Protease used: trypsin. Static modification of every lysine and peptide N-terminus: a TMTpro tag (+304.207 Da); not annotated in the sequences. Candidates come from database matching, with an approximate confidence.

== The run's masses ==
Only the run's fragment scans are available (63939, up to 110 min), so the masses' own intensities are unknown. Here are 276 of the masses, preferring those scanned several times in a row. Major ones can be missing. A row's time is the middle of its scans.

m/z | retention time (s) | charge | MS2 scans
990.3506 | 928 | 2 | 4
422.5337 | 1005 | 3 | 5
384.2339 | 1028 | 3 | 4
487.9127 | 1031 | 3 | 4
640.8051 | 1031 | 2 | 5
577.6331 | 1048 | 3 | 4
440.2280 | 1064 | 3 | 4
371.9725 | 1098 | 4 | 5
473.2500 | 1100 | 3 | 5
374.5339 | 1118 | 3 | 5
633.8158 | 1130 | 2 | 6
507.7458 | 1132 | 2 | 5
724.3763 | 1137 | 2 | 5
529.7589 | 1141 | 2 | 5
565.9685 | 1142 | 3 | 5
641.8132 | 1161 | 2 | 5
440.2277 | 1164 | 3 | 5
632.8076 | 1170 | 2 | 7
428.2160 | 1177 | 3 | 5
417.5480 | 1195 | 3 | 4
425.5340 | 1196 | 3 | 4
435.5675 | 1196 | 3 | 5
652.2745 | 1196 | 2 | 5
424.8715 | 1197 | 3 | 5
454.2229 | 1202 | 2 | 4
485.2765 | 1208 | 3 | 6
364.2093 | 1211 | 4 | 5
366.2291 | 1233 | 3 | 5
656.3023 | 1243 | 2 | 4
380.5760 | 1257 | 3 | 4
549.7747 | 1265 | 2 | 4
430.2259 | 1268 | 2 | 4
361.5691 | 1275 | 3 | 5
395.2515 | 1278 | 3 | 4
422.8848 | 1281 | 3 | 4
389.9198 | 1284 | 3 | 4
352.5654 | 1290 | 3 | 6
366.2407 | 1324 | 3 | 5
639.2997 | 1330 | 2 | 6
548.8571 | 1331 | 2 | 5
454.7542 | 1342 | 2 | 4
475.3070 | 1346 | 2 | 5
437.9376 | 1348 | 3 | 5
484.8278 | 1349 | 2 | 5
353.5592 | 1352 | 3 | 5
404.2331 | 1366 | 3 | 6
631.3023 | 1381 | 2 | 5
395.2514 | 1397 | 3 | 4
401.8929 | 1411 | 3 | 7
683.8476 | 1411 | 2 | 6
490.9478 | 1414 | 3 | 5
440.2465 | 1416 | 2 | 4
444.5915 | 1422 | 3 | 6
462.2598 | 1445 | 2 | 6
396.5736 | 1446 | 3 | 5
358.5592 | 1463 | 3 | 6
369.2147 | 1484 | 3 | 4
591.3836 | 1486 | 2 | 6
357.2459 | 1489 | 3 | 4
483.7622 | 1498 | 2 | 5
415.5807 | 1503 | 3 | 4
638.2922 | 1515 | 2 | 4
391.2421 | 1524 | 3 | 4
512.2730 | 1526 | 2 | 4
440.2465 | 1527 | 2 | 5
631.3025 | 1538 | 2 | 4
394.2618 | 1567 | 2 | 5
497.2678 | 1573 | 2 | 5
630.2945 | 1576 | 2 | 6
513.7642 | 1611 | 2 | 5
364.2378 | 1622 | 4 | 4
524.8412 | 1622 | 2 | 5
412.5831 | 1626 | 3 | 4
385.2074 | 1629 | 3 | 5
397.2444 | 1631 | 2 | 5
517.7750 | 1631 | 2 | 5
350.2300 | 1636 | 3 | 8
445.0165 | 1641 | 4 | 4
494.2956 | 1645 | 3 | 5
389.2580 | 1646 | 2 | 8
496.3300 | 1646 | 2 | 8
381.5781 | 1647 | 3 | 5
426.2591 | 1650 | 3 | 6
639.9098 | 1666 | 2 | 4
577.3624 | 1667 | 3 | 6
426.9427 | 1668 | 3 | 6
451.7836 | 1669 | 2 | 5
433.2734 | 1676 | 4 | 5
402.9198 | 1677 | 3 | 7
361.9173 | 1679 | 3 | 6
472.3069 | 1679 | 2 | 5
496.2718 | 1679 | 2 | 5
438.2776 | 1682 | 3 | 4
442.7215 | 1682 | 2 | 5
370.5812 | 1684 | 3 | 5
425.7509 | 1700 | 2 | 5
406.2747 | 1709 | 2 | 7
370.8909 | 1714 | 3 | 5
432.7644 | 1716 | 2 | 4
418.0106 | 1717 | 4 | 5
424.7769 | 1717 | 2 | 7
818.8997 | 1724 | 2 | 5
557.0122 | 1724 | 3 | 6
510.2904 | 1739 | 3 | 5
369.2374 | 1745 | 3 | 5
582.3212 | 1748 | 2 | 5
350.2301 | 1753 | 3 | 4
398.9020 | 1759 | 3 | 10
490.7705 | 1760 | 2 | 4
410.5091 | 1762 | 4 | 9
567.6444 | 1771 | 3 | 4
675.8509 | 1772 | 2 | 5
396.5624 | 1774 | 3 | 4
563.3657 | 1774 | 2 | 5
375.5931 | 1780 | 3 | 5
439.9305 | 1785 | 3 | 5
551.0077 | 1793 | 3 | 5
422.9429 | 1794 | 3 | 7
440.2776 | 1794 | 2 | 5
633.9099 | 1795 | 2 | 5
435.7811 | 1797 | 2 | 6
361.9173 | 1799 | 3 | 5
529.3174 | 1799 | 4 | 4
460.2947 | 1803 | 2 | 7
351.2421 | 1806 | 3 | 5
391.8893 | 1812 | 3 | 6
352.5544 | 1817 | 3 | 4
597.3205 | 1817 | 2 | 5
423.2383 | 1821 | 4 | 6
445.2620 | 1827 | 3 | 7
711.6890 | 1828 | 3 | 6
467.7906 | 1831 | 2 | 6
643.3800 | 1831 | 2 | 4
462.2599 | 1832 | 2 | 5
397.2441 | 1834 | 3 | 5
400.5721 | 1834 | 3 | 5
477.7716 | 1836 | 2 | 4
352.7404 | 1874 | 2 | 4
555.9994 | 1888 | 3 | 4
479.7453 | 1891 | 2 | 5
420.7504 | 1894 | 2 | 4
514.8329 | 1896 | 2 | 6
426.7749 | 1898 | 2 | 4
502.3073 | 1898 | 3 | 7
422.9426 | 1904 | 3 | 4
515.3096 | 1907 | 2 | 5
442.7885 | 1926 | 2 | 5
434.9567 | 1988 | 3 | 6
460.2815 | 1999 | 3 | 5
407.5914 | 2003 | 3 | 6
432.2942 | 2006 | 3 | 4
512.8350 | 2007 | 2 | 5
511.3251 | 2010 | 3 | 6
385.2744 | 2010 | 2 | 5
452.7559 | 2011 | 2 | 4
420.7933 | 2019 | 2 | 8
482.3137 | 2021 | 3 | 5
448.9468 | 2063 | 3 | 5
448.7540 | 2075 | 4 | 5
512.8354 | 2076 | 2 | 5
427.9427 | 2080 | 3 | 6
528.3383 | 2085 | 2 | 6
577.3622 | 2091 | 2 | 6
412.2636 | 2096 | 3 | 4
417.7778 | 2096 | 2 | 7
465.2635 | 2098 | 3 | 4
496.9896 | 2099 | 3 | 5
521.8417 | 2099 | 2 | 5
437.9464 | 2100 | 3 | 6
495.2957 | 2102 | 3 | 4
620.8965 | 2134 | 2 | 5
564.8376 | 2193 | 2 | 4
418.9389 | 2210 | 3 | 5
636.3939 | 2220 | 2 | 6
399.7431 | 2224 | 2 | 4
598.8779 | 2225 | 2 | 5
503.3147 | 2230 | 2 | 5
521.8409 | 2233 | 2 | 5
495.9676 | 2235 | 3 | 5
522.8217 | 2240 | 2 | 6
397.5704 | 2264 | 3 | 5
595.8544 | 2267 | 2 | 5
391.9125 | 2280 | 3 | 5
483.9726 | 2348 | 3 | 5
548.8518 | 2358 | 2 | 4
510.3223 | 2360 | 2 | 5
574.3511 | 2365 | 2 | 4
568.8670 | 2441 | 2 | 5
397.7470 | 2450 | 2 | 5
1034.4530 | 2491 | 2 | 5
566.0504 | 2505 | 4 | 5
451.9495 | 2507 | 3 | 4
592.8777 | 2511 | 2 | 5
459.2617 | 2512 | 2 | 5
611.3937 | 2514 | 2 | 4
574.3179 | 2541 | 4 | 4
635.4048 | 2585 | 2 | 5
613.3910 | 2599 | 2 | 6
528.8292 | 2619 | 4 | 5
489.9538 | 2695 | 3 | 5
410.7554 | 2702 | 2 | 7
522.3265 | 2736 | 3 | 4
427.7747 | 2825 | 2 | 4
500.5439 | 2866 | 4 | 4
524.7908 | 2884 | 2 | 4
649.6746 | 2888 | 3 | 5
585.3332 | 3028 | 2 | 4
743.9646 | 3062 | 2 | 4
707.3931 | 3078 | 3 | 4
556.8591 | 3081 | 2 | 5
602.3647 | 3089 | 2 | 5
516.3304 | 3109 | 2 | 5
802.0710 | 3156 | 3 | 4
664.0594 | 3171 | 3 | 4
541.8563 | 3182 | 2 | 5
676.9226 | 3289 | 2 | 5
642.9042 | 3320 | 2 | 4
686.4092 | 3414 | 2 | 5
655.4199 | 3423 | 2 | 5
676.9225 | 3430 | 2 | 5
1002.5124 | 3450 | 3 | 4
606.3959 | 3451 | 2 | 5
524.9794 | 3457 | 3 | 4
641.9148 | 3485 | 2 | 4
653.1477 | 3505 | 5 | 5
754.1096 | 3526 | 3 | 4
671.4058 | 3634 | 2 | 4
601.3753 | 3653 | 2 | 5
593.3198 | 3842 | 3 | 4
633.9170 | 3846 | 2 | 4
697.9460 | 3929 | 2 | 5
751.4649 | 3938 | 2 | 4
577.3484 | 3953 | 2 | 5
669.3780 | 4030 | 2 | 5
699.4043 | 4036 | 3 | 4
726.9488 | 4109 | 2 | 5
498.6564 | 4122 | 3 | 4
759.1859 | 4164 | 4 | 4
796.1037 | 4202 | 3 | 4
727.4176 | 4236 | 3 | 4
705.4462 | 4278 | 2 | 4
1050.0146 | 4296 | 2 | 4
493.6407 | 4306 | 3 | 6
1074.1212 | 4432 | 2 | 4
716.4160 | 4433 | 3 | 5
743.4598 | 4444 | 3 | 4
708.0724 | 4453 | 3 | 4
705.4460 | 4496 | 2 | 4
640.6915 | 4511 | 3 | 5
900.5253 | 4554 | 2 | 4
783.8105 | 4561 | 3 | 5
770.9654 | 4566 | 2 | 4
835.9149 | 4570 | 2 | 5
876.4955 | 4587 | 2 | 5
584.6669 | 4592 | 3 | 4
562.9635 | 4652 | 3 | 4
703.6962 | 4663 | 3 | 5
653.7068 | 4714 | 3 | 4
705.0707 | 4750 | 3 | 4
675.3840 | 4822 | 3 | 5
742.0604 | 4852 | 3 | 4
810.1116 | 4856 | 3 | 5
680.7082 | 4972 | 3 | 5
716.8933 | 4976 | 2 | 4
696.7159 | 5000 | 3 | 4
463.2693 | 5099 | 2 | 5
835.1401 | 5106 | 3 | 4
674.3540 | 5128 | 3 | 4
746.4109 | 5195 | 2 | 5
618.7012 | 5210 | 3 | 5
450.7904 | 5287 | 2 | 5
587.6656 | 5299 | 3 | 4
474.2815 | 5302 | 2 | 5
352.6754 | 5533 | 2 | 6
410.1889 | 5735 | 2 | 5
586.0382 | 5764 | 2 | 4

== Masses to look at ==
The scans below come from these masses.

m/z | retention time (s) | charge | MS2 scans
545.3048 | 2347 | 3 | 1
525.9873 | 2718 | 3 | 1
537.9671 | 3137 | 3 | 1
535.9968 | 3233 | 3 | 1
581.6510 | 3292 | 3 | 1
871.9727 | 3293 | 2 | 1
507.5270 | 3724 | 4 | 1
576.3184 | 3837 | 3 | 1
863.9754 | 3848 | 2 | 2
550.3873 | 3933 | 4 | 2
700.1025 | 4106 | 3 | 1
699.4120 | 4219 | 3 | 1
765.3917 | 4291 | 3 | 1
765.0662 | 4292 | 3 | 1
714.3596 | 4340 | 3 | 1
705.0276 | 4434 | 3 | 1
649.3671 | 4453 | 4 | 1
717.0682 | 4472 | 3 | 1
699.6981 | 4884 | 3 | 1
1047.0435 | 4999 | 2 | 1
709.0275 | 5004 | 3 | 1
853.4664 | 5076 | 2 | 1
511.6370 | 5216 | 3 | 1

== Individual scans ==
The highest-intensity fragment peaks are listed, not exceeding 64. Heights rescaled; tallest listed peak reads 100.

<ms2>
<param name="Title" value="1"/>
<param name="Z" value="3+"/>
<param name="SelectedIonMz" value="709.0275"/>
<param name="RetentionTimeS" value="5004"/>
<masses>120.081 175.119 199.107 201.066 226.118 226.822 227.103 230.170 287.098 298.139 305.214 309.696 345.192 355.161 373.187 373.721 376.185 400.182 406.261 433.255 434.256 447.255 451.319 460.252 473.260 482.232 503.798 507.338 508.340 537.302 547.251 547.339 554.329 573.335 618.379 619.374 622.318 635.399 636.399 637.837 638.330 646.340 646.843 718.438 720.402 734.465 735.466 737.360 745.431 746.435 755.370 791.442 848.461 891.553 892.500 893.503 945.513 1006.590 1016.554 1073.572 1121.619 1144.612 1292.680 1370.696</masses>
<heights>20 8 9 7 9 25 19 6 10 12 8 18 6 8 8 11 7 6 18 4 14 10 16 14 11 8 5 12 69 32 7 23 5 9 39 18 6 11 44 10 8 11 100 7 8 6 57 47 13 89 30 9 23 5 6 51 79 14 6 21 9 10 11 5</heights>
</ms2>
Call: TMW[+31.9898]PEAGAPGAFIAVDR [probable, 90%]
Assigned peaks:
y1 175.119
y4 460.252
y5 573.335
y6 720.402
y7 791.442
y8 848.461
y9 945.513
y9²⁺ 473.260
y10 1016.554
y11 1073.572
y12 1144.612
y14 1370.696
b1 406.261
b2 537.302
b3 755.370
b3-H2O 737.360
int(GAP) 226.118
int(PEA) 298.139
int(PEAG) 355.161
int(PGAF) 373.187
immonium F 120.081
whole tag 305.214

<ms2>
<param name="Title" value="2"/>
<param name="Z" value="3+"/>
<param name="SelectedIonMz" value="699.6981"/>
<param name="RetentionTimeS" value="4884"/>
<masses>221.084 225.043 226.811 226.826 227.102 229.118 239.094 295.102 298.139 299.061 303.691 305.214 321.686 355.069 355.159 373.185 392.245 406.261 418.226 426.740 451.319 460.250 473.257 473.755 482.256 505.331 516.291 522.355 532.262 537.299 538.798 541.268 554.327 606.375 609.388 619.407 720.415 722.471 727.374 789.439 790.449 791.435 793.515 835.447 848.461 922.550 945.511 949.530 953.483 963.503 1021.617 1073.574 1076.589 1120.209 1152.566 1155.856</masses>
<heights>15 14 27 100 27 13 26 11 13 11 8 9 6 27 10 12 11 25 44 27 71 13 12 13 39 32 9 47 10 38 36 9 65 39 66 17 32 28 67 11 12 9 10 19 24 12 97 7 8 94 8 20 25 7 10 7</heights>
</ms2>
Relative to scan 1, the neutral mass is about 27.99 Da lighter. The peaks in common include that scan's b1, b2, y4, y7, y8, y9, y9²⁺ and y11. Shifted by that mass: that scan's b3 to 727.374.
Call: TMW[+3.9949]PEAGAPGAFIAVDR [probable, 90%]
Assigned peaks:
y4 460.250
y7 791.435
y8 848.461
y9 945.511
y9²⁺ 473.257
y11 1073.574
b1 406.261
b2 537.299
b3 727.374
b5 953.483
b8 1152.566
int(PEA) 298.139
int(PEAG) 355.159
int(PGAF) 373.185
whole tag 305.214
y9²⁺ isotope 473.755

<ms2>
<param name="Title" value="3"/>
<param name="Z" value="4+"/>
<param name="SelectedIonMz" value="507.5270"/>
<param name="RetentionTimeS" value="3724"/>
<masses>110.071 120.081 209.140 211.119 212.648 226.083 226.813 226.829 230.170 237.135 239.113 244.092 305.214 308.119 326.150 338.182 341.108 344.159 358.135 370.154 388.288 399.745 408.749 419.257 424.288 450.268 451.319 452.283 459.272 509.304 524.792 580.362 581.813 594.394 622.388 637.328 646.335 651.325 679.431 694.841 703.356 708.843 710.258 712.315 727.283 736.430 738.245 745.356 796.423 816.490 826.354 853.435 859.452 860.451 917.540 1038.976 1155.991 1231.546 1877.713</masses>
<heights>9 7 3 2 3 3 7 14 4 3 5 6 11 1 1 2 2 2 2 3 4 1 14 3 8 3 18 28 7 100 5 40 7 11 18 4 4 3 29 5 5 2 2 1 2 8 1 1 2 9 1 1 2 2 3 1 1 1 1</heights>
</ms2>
Call: FGINENMTHVEK [confident, 99%]
Assigned peaks:
y1 451.319
y2 580.362
y3 679.431
y4 816.490
y4²⁺ 408.749
y5 917.540
y5²⁺ 459.272
y6²⁺ 524.792
y7²⁺ 581.813
y8²⁺ 646.335
y9²⁺ 703.356
b1 452.283
b2 509.304
b3 622.388
b4 736.430
y4-H2O²⁺ 399.745
y5-H2O²⁺ 450.268
y8-H2O²⁺ 637.328
y9-NH3²⁺ 694.841
a1 424.288
a3 594.394
int(HV-CO) 209.140
int(TH-CO) 211.119
int(NE-H2O) 226.083
int(HV) 237.135
int(TH) 239.113
int(NE) 244.092
int(THV) 338.182
int(NEN) 358.135
int(MTH) 370.154
immonium H 110.071
immonium F 120.081
whole tag 305.214

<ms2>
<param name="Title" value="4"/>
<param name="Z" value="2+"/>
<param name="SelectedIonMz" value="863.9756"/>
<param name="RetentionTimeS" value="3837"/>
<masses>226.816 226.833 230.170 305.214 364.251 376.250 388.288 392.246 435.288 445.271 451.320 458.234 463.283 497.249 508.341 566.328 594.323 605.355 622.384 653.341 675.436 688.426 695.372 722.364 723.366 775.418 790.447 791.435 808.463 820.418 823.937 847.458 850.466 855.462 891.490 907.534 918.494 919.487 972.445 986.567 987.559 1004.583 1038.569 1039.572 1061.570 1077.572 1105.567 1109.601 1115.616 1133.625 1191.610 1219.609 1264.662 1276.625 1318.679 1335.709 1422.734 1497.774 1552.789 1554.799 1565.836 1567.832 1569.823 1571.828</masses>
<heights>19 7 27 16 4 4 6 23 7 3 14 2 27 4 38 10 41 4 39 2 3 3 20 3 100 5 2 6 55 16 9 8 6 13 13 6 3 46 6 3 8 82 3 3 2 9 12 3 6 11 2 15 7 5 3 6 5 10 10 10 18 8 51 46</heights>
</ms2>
Call: SAMEPVWNGK [confident, 99%]
Assigned peaks:
y1 451.320
y2 508.341
y3 622.384
y4 808.463
y5 907.534
y6 1004.583
y7 1133.625
y8 1264.662
y9 1335.709
b1 392.246
b2 463.283
b3 594.323
b4 723.366
b5 820.418
b6 919.487
b7 1105.567
b8 1219.609
b9 1276.625
y3-NH3 605.355
y4-H2O 790.447
y4-NH3 791.435
y6-NH3 987.559
y7-H2O 1115.616
y9-NH3 1318.679
b2-H2O 445.271
a1 364.251
a2 435.288
a3 566.328
a4 695.372
a6 891.490
a7 1077.572
a8 1191.610
precursor-NH3²⁺ 855.462
int(PVWN) 497.249
whole tag 305.214

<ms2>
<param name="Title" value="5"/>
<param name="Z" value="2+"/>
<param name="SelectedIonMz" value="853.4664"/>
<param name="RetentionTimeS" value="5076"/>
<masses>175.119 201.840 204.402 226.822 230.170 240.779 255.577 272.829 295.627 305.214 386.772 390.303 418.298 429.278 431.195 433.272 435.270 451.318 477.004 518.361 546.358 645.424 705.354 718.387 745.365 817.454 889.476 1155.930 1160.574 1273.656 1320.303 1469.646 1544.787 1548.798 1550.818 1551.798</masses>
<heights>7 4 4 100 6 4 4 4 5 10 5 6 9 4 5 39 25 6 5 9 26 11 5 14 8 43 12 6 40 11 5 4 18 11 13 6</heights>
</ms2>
Call: QIPMDVPADFLR [probable, 95%]
Assigned peaks:
y1 175.119
y3 435.270
y6 718.387
y7 817.454
y10 1160.574
y11 1273.656
b1 433.272
b2 546.358
b5 889.476
a2 518.361
whole tag 305.214

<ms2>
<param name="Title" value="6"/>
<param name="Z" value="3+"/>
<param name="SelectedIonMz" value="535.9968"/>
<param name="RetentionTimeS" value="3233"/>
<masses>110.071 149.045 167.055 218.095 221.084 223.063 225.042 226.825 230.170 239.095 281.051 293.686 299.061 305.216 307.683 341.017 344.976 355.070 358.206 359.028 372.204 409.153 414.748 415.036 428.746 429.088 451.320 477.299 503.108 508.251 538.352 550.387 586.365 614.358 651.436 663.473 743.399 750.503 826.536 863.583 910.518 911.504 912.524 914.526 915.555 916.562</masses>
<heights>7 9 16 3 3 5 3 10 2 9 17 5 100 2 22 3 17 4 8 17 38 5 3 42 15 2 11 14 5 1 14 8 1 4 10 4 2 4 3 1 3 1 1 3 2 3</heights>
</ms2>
Call: TAHQ[+0.9840]LVLSK [confident, 99%]
Assigned peaks:
y1 451.320
y2 538.352
y3 651.436
y4 750.503
y5 863.583
b2 477.299
b3 614.358
b3²⁺ 307.683
b4 743.399
b4²⁺ 372.204
b5²⁺ 428.746
a3 586.365
immonium H 110.071
whole tag 305.216

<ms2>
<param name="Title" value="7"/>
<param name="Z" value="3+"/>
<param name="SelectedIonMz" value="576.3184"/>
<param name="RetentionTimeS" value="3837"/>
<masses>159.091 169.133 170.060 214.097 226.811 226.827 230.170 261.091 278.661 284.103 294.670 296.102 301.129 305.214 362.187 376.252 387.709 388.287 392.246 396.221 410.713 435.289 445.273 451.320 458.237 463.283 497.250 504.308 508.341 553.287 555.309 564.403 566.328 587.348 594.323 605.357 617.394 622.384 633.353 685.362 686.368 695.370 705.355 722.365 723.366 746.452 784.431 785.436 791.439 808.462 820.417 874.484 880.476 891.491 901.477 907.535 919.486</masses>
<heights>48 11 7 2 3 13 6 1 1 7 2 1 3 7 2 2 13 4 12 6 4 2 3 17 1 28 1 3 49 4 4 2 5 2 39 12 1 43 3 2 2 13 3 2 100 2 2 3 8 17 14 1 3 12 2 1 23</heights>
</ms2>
The same neutral mass as scan 4, at another charge and at about the same time. Recurring here: that scan's b4, b5, b6, y1, y2, y3, y4 and y5.
Call: SAMEPVWNGK [confident, 99%]
Assigned peaks:
y1 451.320
y2 508.341
y3 622.384
y4 808.462
y5 907.535
b1 392.246
b2 463.283
b3 594.323
b4 723.366
b5 820.417
b6 919.486
y3-NH3 605.357
y4-NH3 791.439
y4-NH3²⁺ 396.221
b2-H2O 445.273
b4-H2O 705.355
b6-H2O 901.477
a2 435.289
a3 566.328
a4 695.370
a6 891.491
int(ME) 261.091
int(WN) 301.129
int(PVWN) 497.250
immonium W 159.091
whole tag 305.214

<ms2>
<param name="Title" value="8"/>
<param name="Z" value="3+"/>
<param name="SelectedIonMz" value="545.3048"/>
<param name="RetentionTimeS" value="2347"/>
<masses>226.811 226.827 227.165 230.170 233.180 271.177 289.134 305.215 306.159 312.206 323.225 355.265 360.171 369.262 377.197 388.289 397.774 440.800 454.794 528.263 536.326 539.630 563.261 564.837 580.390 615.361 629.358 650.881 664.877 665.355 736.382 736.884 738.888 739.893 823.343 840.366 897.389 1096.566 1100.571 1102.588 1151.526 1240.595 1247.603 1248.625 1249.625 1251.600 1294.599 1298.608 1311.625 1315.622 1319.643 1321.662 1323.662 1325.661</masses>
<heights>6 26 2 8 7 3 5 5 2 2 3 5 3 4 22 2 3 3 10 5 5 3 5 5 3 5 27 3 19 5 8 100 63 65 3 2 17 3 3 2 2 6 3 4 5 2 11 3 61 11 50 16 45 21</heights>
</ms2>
Call: KGNYGEAMR [confident, 99%]
Assigned peaks:
y2 306.159
y3 377.197
y5 563.261
y7 840.366
y8 897.389
b1²⁺ 369.262
b2²⁺ 397.774
b3²⁺ 454.794
b4²⁺ 536.326
b5²⁺ 564.837
b6²⁺ 629.358
b7²⁺ 664.877
y2-NH3 289.134
y3-NH3 360.171
y7-NH3 823.343
precursor-NH3³⁺ 539.630
whole tag 305.215

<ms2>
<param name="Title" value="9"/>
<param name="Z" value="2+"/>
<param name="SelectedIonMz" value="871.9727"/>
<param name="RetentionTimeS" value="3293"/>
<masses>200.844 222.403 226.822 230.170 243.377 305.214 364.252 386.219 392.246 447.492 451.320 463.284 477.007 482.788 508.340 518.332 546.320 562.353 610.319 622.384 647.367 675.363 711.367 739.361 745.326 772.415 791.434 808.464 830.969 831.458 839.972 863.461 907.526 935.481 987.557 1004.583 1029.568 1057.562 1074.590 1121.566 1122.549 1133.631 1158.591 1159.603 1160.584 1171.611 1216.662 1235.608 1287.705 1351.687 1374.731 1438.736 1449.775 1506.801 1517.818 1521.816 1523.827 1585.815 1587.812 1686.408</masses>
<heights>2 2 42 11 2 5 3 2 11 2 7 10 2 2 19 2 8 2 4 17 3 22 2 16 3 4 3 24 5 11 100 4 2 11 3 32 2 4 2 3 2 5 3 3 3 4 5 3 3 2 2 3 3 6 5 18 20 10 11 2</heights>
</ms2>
Relative to scan 4, the neutral mass is about 15.99 Da heavier. Recurring here: scan 4's b2, y1, y2, y3, y4, y5, y6 and y7. Moved by the same mass: scan 4's b3 to 610.319, b4 to 739.361, b6 to 935.481, b7 to 1121.566, b8 to 1235.608.
Call: SAM[+15.9949]EPVWNGK [confident, 99%]
Assigned peaks:
y1 451.320
y2 508.340
y3 622.384
y4 808.464
y5 907.526
y6 1004.583
y7 1133.631
y9 1351.687
b1 392.246
b2 463.284
b3 610.319
b4 739.361
b6 935.481
b7 1121.566
b8 1235.608
y4-NH3 791.434
y6-NH3 987.557
y8-CH4SO 1216.662
y9-CH4SO 1287.705
b3-CH4SO 546.320
b4-CH4SO 675.363
b5-CH4SO 772.415
b7-CH4SO 1057.562
b8-CH4SO 1171.611
a1 364.252
a4 711.367
precursor-CH4SO²⁺ 839.972
precursor-NH3²⁺ 863.461
whole tag 305.214

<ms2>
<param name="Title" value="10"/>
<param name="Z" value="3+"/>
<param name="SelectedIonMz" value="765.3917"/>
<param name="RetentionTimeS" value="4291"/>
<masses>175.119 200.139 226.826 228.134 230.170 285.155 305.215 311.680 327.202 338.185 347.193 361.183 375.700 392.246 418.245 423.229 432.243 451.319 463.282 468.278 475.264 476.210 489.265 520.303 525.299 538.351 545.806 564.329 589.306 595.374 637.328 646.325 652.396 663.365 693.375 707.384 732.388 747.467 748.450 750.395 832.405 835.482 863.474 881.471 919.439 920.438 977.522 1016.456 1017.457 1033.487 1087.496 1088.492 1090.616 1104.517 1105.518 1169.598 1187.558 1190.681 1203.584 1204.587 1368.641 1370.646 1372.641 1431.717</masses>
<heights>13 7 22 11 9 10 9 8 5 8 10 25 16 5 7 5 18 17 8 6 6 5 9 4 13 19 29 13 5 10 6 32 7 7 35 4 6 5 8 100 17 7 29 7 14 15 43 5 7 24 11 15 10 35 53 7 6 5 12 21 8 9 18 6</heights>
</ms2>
Call: GTTEGINLVANSWGNSNVR isolated at M+1 [possible, 60%]; else none of these [possible, 40%]
Assigned peaks:
y1 175.119
y4 475.264
y5 589.306
y6 646.325
y7 832.405
y8 919.439
y9 1033.487
y10 1104.517
y11 1203.584
b2 463.282
b3 564.329
b4 693.375
b5 750.395
b6 863.474
b7 977.522
b8 1090.616
y9-NH3 1016.456
y10-NH3 1087.496
b5-H2O 732.388
a6 835.482
int(IN-CO) 200.139
int(IN) 228.134
int(GIN) 285.155
int(NLV) 327.202
whole tag 305.215
y8 isotope 920.438
y9-NH3 isotope 1017.457
y10-NH3 isotope 1088.492
y10 isotope 1105.518
y11 isotope 1204.587

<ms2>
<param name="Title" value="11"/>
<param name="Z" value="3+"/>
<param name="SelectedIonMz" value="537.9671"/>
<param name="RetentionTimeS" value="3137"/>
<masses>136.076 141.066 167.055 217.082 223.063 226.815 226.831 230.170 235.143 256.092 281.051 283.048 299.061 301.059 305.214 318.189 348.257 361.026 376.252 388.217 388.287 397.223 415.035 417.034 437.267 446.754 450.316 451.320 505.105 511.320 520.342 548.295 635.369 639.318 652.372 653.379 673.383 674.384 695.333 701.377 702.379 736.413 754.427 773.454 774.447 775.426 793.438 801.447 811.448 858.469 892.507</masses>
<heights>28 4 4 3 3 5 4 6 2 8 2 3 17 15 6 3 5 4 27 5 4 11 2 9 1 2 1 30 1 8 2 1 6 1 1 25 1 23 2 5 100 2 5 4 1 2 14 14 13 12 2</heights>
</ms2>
Call: AYYVGTDSK [confident, 99%]
Assigned peaks:
y1 451.320
y3 653.379
y4 754.427
y5 811.448
b1 376.252
b3 702.379
b4 801.447
b5 858.469
y2-H2O 520.342
y3-H2O 635.369
y3-H2O²⁺ 318.189
y4-H2O 736.413
y5-H2O 793.438
y5-H2O²⁺ 397.223
y6-H2O 892.507
y6-H2O²⁺ 446.754
a1 348.257
a2 511.320
a3 674.384
a4 773.454
int(TD) 217.082
immonium Y 136.076
whole tag 305.214

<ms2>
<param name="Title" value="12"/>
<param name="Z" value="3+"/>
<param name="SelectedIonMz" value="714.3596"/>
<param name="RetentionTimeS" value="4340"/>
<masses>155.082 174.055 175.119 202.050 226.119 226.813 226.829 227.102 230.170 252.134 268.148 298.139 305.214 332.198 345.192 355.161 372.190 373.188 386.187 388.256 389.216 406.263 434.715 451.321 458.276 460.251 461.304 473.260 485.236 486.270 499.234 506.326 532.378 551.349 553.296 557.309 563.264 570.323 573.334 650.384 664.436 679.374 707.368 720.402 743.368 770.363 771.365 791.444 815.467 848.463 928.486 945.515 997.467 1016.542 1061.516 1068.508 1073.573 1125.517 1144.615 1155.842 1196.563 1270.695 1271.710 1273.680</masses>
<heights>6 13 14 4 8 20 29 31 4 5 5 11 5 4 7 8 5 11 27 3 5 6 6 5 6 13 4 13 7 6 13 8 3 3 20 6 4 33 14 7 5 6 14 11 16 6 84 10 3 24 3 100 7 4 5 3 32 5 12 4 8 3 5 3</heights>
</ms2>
Relative to scan 1, the neutral mass is about 16.00 Da heavier. Shared peaks include scan 1's y6, y7, y8, y9, y9²⁺, y10, y11 and y12. Shifted by that mass: that scan's b2 to 553.296, b3 to 771.365.
Call: TM[+15.9949]W[+31.9898]PEAGAPGAFIAVDR [probable, 90%]
Assigned peaks:
y1 175.119
y3 389.216
y4 460.251
y5 573.334
y6 720.402
y7 791.444
y8 848.463
y9 945.515
y9²⁺ 473.260
y10 1016.542
y11 1073.573
y12 1144.615
b1 406.263
b2 553.296
b3 771.365
b5 997.467
b6 1068.508
b7 1125.517
b8 1196.563
y3-NH3 372.190
y9-NH3 928.486
b3-CH4SO 707.368
b7-CH4SO 1061.516
a3 743.368
int(PG) 155.082
int(GAP) 226.119
int(PE) 227.102
int(PEA) 298.139
int(AFI) 332.198
int(PEAG) 355.161
int(PGAF) 373.188
int(PGAFI) 486.270
int(PGAFIA) 557.309
whole tag 305.214

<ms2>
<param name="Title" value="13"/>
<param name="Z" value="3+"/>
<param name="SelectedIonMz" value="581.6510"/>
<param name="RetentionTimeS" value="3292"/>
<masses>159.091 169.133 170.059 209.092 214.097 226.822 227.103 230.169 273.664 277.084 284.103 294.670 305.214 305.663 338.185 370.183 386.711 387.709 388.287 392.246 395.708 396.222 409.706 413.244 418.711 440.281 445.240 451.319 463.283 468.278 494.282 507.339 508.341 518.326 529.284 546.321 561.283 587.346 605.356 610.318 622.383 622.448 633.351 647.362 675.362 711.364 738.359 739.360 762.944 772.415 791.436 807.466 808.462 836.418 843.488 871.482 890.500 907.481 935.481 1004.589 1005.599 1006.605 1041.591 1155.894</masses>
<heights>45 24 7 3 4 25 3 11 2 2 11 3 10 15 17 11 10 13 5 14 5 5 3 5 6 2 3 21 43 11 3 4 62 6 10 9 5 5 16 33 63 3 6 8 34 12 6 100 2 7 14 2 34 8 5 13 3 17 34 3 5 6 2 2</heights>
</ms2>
Same neutral mass as scan 9, in a different charge state and at about the same time. The peaks in common include that scan's b3, b4, b6, y1, y2, y3, y4 and y6.
Call: SAM[+15.9949]EPVWNGK [confident, 99%]
Assigned peaks:
y1 451.319
y2 508.341
y3 622.383
y4 808.462
y6 1004.589
b1 392.246
b2 463.283
b3 610.318
b4 739.360
b5 836.418
b6 935.481
y3-NH3 605.356
y4-NH3 791.436
y4-NH3²⁺ 396.222
y5-NH3 890.500
y6-NH3²⁺ 494.282
b3-CH4SO 546.321
b4-CH4SO 675.362
b5-CH4SO 772.415
b6-CH4SO 871.482
a4 711.364
a6 907.481
int(EP-H2O) 209.092
int(EP) 227.103
int(M[+15.9949]E) 277.084
immonium W 159.091
whole tag 305.214

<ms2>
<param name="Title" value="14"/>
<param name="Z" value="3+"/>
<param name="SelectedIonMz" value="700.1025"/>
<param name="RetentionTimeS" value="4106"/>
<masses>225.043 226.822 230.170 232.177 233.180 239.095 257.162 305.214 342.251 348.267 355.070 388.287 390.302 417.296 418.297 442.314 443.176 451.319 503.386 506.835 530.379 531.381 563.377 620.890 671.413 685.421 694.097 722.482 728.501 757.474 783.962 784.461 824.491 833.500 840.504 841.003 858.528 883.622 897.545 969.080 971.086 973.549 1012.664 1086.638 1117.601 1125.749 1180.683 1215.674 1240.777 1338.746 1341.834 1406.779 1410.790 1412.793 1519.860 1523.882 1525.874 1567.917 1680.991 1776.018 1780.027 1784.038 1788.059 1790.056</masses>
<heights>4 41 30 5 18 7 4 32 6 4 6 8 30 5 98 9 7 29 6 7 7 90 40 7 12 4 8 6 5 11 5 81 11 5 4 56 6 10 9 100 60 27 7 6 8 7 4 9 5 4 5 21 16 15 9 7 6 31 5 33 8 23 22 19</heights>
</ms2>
Call: ILPETDLEKK [confident, 99%]
Assigned peaks:
y1 451.319
y2 883.622
y2²⁺ 442.314
y3 1012.664
y3²⁺ 506.835
y4 1125.749
y4²⁺ 563.377
y5 1240.777
y5²⁺ 620.890
y6 1341.834
y6²⁺ 671.413
y8 1567.917
y8²⁺ 784.461
y9 1680.991
y9²⁺ 841.003
b1 418.297
b2 531.381
b4 757.474
b5 858.528
b6 973.549
b7 1086.638
b8 1215.674
b9²⁺ 824.491
b5-H2O 840.504
a1 390.302
a2 503.386
precursor-H2O³⁺ 694.097
int(PETD) 443.176
whole tag 305.214

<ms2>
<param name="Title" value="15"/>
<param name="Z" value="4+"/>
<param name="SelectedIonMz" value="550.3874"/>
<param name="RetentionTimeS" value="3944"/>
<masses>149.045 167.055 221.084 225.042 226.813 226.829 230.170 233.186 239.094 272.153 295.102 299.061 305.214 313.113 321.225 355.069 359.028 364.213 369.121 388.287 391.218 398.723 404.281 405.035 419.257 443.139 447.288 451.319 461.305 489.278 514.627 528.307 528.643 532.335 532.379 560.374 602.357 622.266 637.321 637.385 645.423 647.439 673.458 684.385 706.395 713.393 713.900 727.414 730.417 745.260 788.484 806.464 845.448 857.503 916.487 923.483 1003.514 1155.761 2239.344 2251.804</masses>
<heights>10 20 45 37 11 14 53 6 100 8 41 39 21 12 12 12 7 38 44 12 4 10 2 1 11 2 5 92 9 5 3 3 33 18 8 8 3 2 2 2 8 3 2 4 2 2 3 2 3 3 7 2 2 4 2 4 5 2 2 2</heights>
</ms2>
Call: unassigned
Several fragments fit a peptide of similar m/z: NLLSADQLQSVR, 3+, precursor 549.98. Ions: y4 489.278, b3 645.423, y6 730.417, y7 845.448, y8 916.487, y9 1003.514

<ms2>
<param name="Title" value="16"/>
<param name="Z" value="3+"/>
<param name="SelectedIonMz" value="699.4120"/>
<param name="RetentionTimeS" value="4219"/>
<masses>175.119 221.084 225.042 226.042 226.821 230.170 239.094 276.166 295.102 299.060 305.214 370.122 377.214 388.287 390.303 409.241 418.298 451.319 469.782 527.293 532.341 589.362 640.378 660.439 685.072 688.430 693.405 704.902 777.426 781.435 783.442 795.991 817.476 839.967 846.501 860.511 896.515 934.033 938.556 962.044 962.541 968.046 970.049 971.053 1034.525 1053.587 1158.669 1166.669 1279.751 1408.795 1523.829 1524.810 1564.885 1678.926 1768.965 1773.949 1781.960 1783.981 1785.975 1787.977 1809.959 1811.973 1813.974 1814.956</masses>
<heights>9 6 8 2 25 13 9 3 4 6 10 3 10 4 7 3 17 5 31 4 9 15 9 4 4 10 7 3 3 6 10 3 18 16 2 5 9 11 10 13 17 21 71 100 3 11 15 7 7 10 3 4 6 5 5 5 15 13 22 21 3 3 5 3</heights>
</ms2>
Call: LNGVELLDKETTR [confident, 99%]
Assigned peaks:
y1 175.119
y2 276.166
y3 377.214
y5 938.556
y5²⁺ 469.782
y6 1053.587
y6²⁺ 527.293
y7 1166.669
y8 1279.751
y8²⁺ 640.378
y9 1408.795
y9²⁺ 704.902
y11 1564.885
y12 1678.926
y12²⁺ 839.967
b1 418.298
b2 532.341
b3 589.362
b4 688.430
b5 817.476
b8 1158.669
b9²⁺ 795.991
b10²⁺ 860.511
a1 390.303
a4 660.439
precursor-H2O³⁺ 693.405
whole tag 305.214

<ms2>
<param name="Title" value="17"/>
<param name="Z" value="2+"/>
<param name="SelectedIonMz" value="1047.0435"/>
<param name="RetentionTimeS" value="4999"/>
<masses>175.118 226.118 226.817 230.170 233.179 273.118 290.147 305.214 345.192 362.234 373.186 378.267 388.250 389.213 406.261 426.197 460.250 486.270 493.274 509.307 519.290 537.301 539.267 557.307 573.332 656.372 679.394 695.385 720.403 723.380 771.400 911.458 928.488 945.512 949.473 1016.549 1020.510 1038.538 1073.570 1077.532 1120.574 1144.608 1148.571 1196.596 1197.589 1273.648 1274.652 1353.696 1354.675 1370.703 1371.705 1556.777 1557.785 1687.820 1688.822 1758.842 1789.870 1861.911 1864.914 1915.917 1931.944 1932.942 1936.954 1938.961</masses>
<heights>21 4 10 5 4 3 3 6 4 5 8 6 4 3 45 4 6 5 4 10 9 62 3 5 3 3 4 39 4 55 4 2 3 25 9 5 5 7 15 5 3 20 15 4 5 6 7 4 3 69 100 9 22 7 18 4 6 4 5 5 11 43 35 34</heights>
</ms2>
Relative to scan 2, this peptide measures about 4.00 Da lighter. The peaks in common include that scan's b1, b2, y4, y9 and y11. Shifted by that mass: that scan's b3 to 723.380, b5 to 949.473, b8 to 1148.571.
Call: TMWPEAGAPGAFIAVDR [confident, 99%]
Assigned peaks:
y1 175.118
y2 290.147
y3 389.213
y4 460.250
y5 573.332
y6 720.403
y9 945.512
y10 1016.549
y11 1073.570
y12 1144.608
y13 1273.648
y14 1370.703
y15 1556.777
y16 1687.820
b1 406.261
b2 537.301
b3 723.380
b5 949.473
b6 1020.510
b7 1077.532
b8 1148.571
y2-NH3 273.118
y9-NH3 928.488
b2-H2O 519.290
a1 378.267
a2 509.307
a3 695.385
a8 1120.574
int(GAP) 226.118
int(PGAF) 373.186
int(PEAGA) 426.197
int(PGAFI) 486.270
int(PGAFIA) 557.307
whole tag 305.214
y13 isotope 1274.652
y14 isotope 1371.705

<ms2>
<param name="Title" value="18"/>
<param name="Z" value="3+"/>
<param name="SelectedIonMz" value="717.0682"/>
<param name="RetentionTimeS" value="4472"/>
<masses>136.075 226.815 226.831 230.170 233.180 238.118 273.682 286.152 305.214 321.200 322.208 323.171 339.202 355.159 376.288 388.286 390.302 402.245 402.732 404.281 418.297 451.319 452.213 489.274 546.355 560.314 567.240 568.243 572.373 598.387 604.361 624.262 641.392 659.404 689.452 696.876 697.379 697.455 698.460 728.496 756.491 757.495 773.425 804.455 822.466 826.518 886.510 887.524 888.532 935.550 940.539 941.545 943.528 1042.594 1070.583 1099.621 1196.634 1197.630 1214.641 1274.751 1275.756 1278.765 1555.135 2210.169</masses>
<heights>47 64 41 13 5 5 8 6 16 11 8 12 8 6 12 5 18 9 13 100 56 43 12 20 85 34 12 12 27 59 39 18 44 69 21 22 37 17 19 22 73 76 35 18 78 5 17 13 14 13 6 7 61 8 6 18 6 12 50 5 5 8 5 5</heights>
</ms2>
Call: VPASYIN[+0.9840]GVGLNVASVQR [probable, 90%]
Assigned peaks:
y3 402.245
y4 489.274
y5 560.314
y7 773.425
y8 886.510
y9 943.528
y10 1042.594
y11 1099.621
y12 1214.641
b1 404.281
b3 572.373
b4 659.404
b5 822.466
b6 935.550
y2-NH3 286.152
y12-H2O 1196.634
y12-NH3 1197.630
b4-H2O 641.392
b5-H2O 804.455
a1 376.288
immonium Y 136.075
whole tag 305.214

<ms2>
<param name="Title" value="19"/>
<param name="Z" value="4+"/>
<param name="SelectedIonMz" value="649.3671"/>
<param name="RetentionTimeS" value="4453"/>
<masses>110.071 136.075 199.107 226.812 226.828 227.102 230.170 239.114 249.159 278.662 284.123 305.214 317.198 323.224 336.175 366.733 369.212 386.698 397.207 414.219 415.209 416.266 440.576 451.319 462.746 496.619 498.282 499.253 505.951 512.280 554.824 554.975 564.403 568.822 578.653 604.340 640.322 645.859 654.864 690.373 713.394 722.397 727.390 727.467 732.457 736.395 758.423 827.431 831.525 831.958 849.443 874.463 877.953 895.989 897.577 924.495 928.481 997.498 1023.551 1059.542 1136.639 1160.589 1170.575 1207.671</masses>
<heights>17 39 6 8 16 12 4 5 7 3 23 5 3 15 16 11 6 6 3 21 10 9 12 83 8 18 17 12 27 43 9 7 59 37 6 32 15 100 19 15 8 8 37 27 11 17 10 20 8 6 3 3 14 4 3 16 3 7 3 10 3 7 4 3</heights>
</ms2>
Call: QAADHPVIATYPEGLYLK [confident, 99%]
Assigned peaks:
y1 451.319
y2 564.403
y3 727.467
y5 897.577
b4 690.373
b5 827.431
b5²⁺ 414.219
b6²⁺ 462.746
b7 1023.551
b7²⁺ 512.280
b8 1136.639
b8²⁺ 568.822
b9 1207.671
b9²⁺ 604.340
b10²⁺ 654.864
b11²⁺ 736.395
b13²⁺ 849.443
b14²⁺ 877.953
b10-H2O²⁺ 645.859
b11-H2O²⁺ 727.390
int(PE-CO) 199.107
int(PE) 227.102
int(PEG) 284.123
int(PEGL) 397.207
immonium H 110.071
immonium Y 136.075
whole tag 305.214

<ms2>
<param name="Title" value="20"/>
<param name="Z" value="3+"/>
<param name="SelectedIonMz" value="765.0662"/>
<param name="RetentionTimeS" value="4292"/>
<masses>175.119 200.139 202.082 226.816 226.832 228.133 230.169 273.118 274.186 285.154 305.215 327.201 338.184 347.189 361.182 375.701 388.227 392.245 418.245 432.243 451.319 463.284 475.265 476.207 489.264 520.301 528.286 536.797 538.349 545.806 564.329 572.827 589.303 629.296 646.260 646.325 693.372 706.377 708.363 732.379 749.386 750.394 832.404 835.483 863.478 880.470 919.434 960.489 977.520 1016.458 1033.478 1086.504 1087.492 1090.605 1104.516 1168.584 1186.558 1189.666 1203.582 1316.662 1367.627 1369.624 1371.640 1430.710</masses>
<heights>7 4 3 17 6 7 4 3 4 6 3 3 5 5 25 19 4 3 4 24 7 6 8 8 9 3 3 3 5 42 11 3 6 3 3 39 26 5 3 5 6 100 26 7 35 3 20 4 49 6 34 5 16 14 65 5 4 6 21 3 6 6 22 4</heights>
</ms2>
Call: GTTEGINLVANSWGNSNVR [confident, 99%]
Assigned peaks:
y1 175.119
y2 274.186
y3 388.227
y4 475.265
y5 589.303
y6 646.325
y7 832.404
y8 919.434
y9 1033.478
y10 1104.516
y11 1203.582
y12 1316.662
y13 1430.710
b2 463.284
b3 564.329
b4 693.372
b5 750.394
b6 863.478
b7 977.520
b8 1090.605
b9 1189.666
y6-NH3 629.296
y9-NH3 1016.458
y10-H2O 1086.504
y10-NH3 1087.492
y11-NH3 1186.558
b5-H2O 732.379
b7-NH3 960.489
a6 835.483
int(IN-CO) 200.139
int(NS) 202.082
int(IN) 228.133
int(ANS) 273.118
int(GIN) 285.154
int(NLV) 327.201
whole tag 305.215

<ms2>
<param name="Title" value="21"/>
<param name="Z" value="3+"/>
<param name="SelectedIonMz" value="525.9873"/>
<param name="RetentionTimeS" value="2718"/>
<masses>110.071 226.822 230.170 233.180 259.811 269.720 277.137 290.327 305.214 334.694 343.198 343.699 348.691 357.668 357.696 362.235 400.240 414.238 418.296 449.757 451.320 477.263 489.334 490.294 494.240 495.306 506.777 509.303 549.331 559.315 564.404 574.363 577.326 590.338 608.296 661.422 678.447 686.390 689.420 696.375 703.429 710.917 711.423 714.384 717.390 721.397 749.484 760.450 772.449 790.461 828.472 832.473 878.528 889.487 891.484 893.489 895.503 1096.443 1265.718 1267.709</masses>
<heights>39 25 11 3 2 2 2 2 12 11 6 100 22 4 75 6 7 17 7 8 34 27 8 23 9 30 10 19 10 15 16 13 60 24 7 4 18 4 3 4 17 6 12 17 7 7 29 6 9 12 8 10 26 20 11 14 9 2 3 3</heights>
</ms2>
Call: GQSHLANLK [confident, 99%]
Assigned peaks:
y1 451.320
y2 564.404
y3 678.447
y4 749.484
b1 362.235
b2 490.294
b3 577.326
b4 714.384
b4²⁺ 357.696
b5²⁺ 414.238
b6²⁺ 449.757
b7²⁺ 506.777
y3-NH3 661.422
b3-H2O 559.315
b4-H2O 696.375
b4-H2O²⁺ 348.691
a3 549.331
a4 686.390
immonium H 110.071
whole tag 305.214

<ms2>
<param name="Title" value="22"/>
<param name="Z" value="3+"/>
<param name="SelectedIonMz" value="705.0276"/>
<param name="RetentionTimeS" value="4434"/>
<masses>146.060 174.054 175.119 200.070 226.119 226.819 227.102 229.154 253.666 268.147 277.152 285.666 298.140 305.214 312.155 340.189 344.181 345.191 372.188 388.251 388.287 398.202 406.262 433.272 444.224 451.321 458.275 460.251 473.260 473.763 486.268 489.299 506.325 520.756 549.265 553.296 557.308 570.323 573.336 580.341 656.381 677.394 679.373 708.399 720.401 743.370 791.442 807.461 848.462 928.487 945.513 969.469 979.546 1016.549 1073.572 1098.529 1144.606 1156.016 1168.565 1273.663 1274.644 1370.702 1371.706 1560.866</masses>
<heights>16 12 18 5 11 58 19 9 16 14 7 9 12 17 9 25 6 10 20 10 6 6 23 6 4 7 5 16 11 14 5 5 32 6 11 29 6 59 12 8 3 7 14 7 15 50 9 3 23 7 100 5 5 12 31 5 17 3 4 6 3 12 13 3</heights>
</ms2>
Relative to scan 2, this peptide measures about 15.99 Da heavier. The peaks in common include scan 2's b1, y4, y7, y8, y9, y9²⁺ and y11. Moved by the same mass: scan 2's b2 to 553.296, b3 to 743.370, b5 to 969.469, b8 to 1168.565.
Call: TM[+15.9949]W[+3.9949]PEAGAPGAFIAVDR [probable, 90%]
Assigned peaks:
y1 175.119
y4 460.251
y5 573.336
y6 720.401
y7 791.442
y8 848.462
y9 945.513
y9²⁺ 473.260
y10 1016.549
y11 1073.572
y12 1144.606
y13 1273.663
y14 1370.702
b1 406.262
b2 553.296
b3 743.370
b5 969.469
b8 1168.565
y3-NH3 372.188
y9-NH3 928.487
b2-CH4SO 489.299
b3-CH4SO 679.373
int(GAP) 226.119
int(PE) 227.102
int(PEA) 298.140
int(PGAFI) 486.268
int(PGAFIA) 557.308
whole tag 305.214
y14 isotope 1371.706

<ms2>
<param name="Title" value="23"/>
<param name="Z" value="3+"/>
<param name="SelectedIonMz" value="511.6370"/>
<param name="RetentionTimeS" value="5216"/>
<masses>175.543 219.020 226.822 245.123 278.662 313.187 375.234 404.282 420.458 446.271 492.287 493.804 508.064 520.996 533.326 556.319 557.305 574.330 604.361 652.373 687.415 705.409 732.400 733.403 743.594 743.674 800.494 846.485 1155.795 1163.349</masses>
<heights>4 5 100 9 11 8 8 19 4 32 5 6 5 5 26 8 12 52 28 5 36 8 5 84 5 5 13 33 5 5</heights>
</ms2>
Call: VEAELLQALSR [confident, 99%]
Assigned peaks:
y3 375.234
y4 446.271
y5 574.330
y6 687.415
y7 800.494
b1 404.282
b2 533.326
b3 604.361
b4 733.403
b5 846.485
y2-NH3 245.123
y5-H2O 556.319
y5-NH3 557.305
y5-H2O²⁺ 278.662
a4 705.409
int(LQA) 313.187

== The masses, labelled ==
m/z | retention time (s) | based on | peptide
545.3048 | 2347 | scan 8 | KGNYGEAMR
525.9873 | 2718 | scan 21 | GQSHLANLK
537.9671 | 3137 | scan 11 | AYYVGTDSK
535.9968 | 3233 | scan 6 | TAHQ[+0.9840]LVLSK
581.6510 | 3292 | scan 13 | SAM[+15.9949]EPVWNGK
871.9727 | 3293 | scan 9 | SAM[+15.9949]EPVWNGK
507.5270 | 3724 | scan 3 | FGINENMTHVEK
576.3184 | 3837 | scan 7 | SAMEPVWNGK
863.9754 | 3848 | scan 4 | SAMEPVWNGK
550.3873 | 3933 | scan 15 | unknown
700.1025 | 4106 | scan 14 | ILPETDLEKK
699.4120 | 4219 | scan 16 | LNGVELLDKETTR
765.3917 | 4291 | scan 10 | GTTEGINLVANSWGNSNVR isolated at M+1 (uncertain)
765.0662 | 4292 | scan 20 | GTTEGINLVANSWGNSNVR
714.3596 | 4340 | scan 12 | TM[+15.9949]W[+31.9898]PEAGAPGAFIAVDR
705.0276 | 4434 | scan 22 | TM[+15.9949]W[+3.9949]PEAGAPGAFIAVDR
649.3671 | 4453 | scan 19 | QAADHPVIATYPEGLYLK
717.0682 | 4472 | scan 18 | VPASYIN[+0.9840]GVGLNVASVQR
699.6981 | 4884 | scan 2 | TMW[+3.9949]PEAGAPGAFIAVDR
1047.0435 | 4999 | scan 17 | TMWPEAGAPGAFIAVDR
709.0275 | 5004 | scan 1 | TMW[+31.9898]PEAGAPGAFIAVDR
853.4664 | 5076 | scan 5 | QIPMDVPADFLR
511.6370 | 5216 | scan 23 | VEAELLQALSR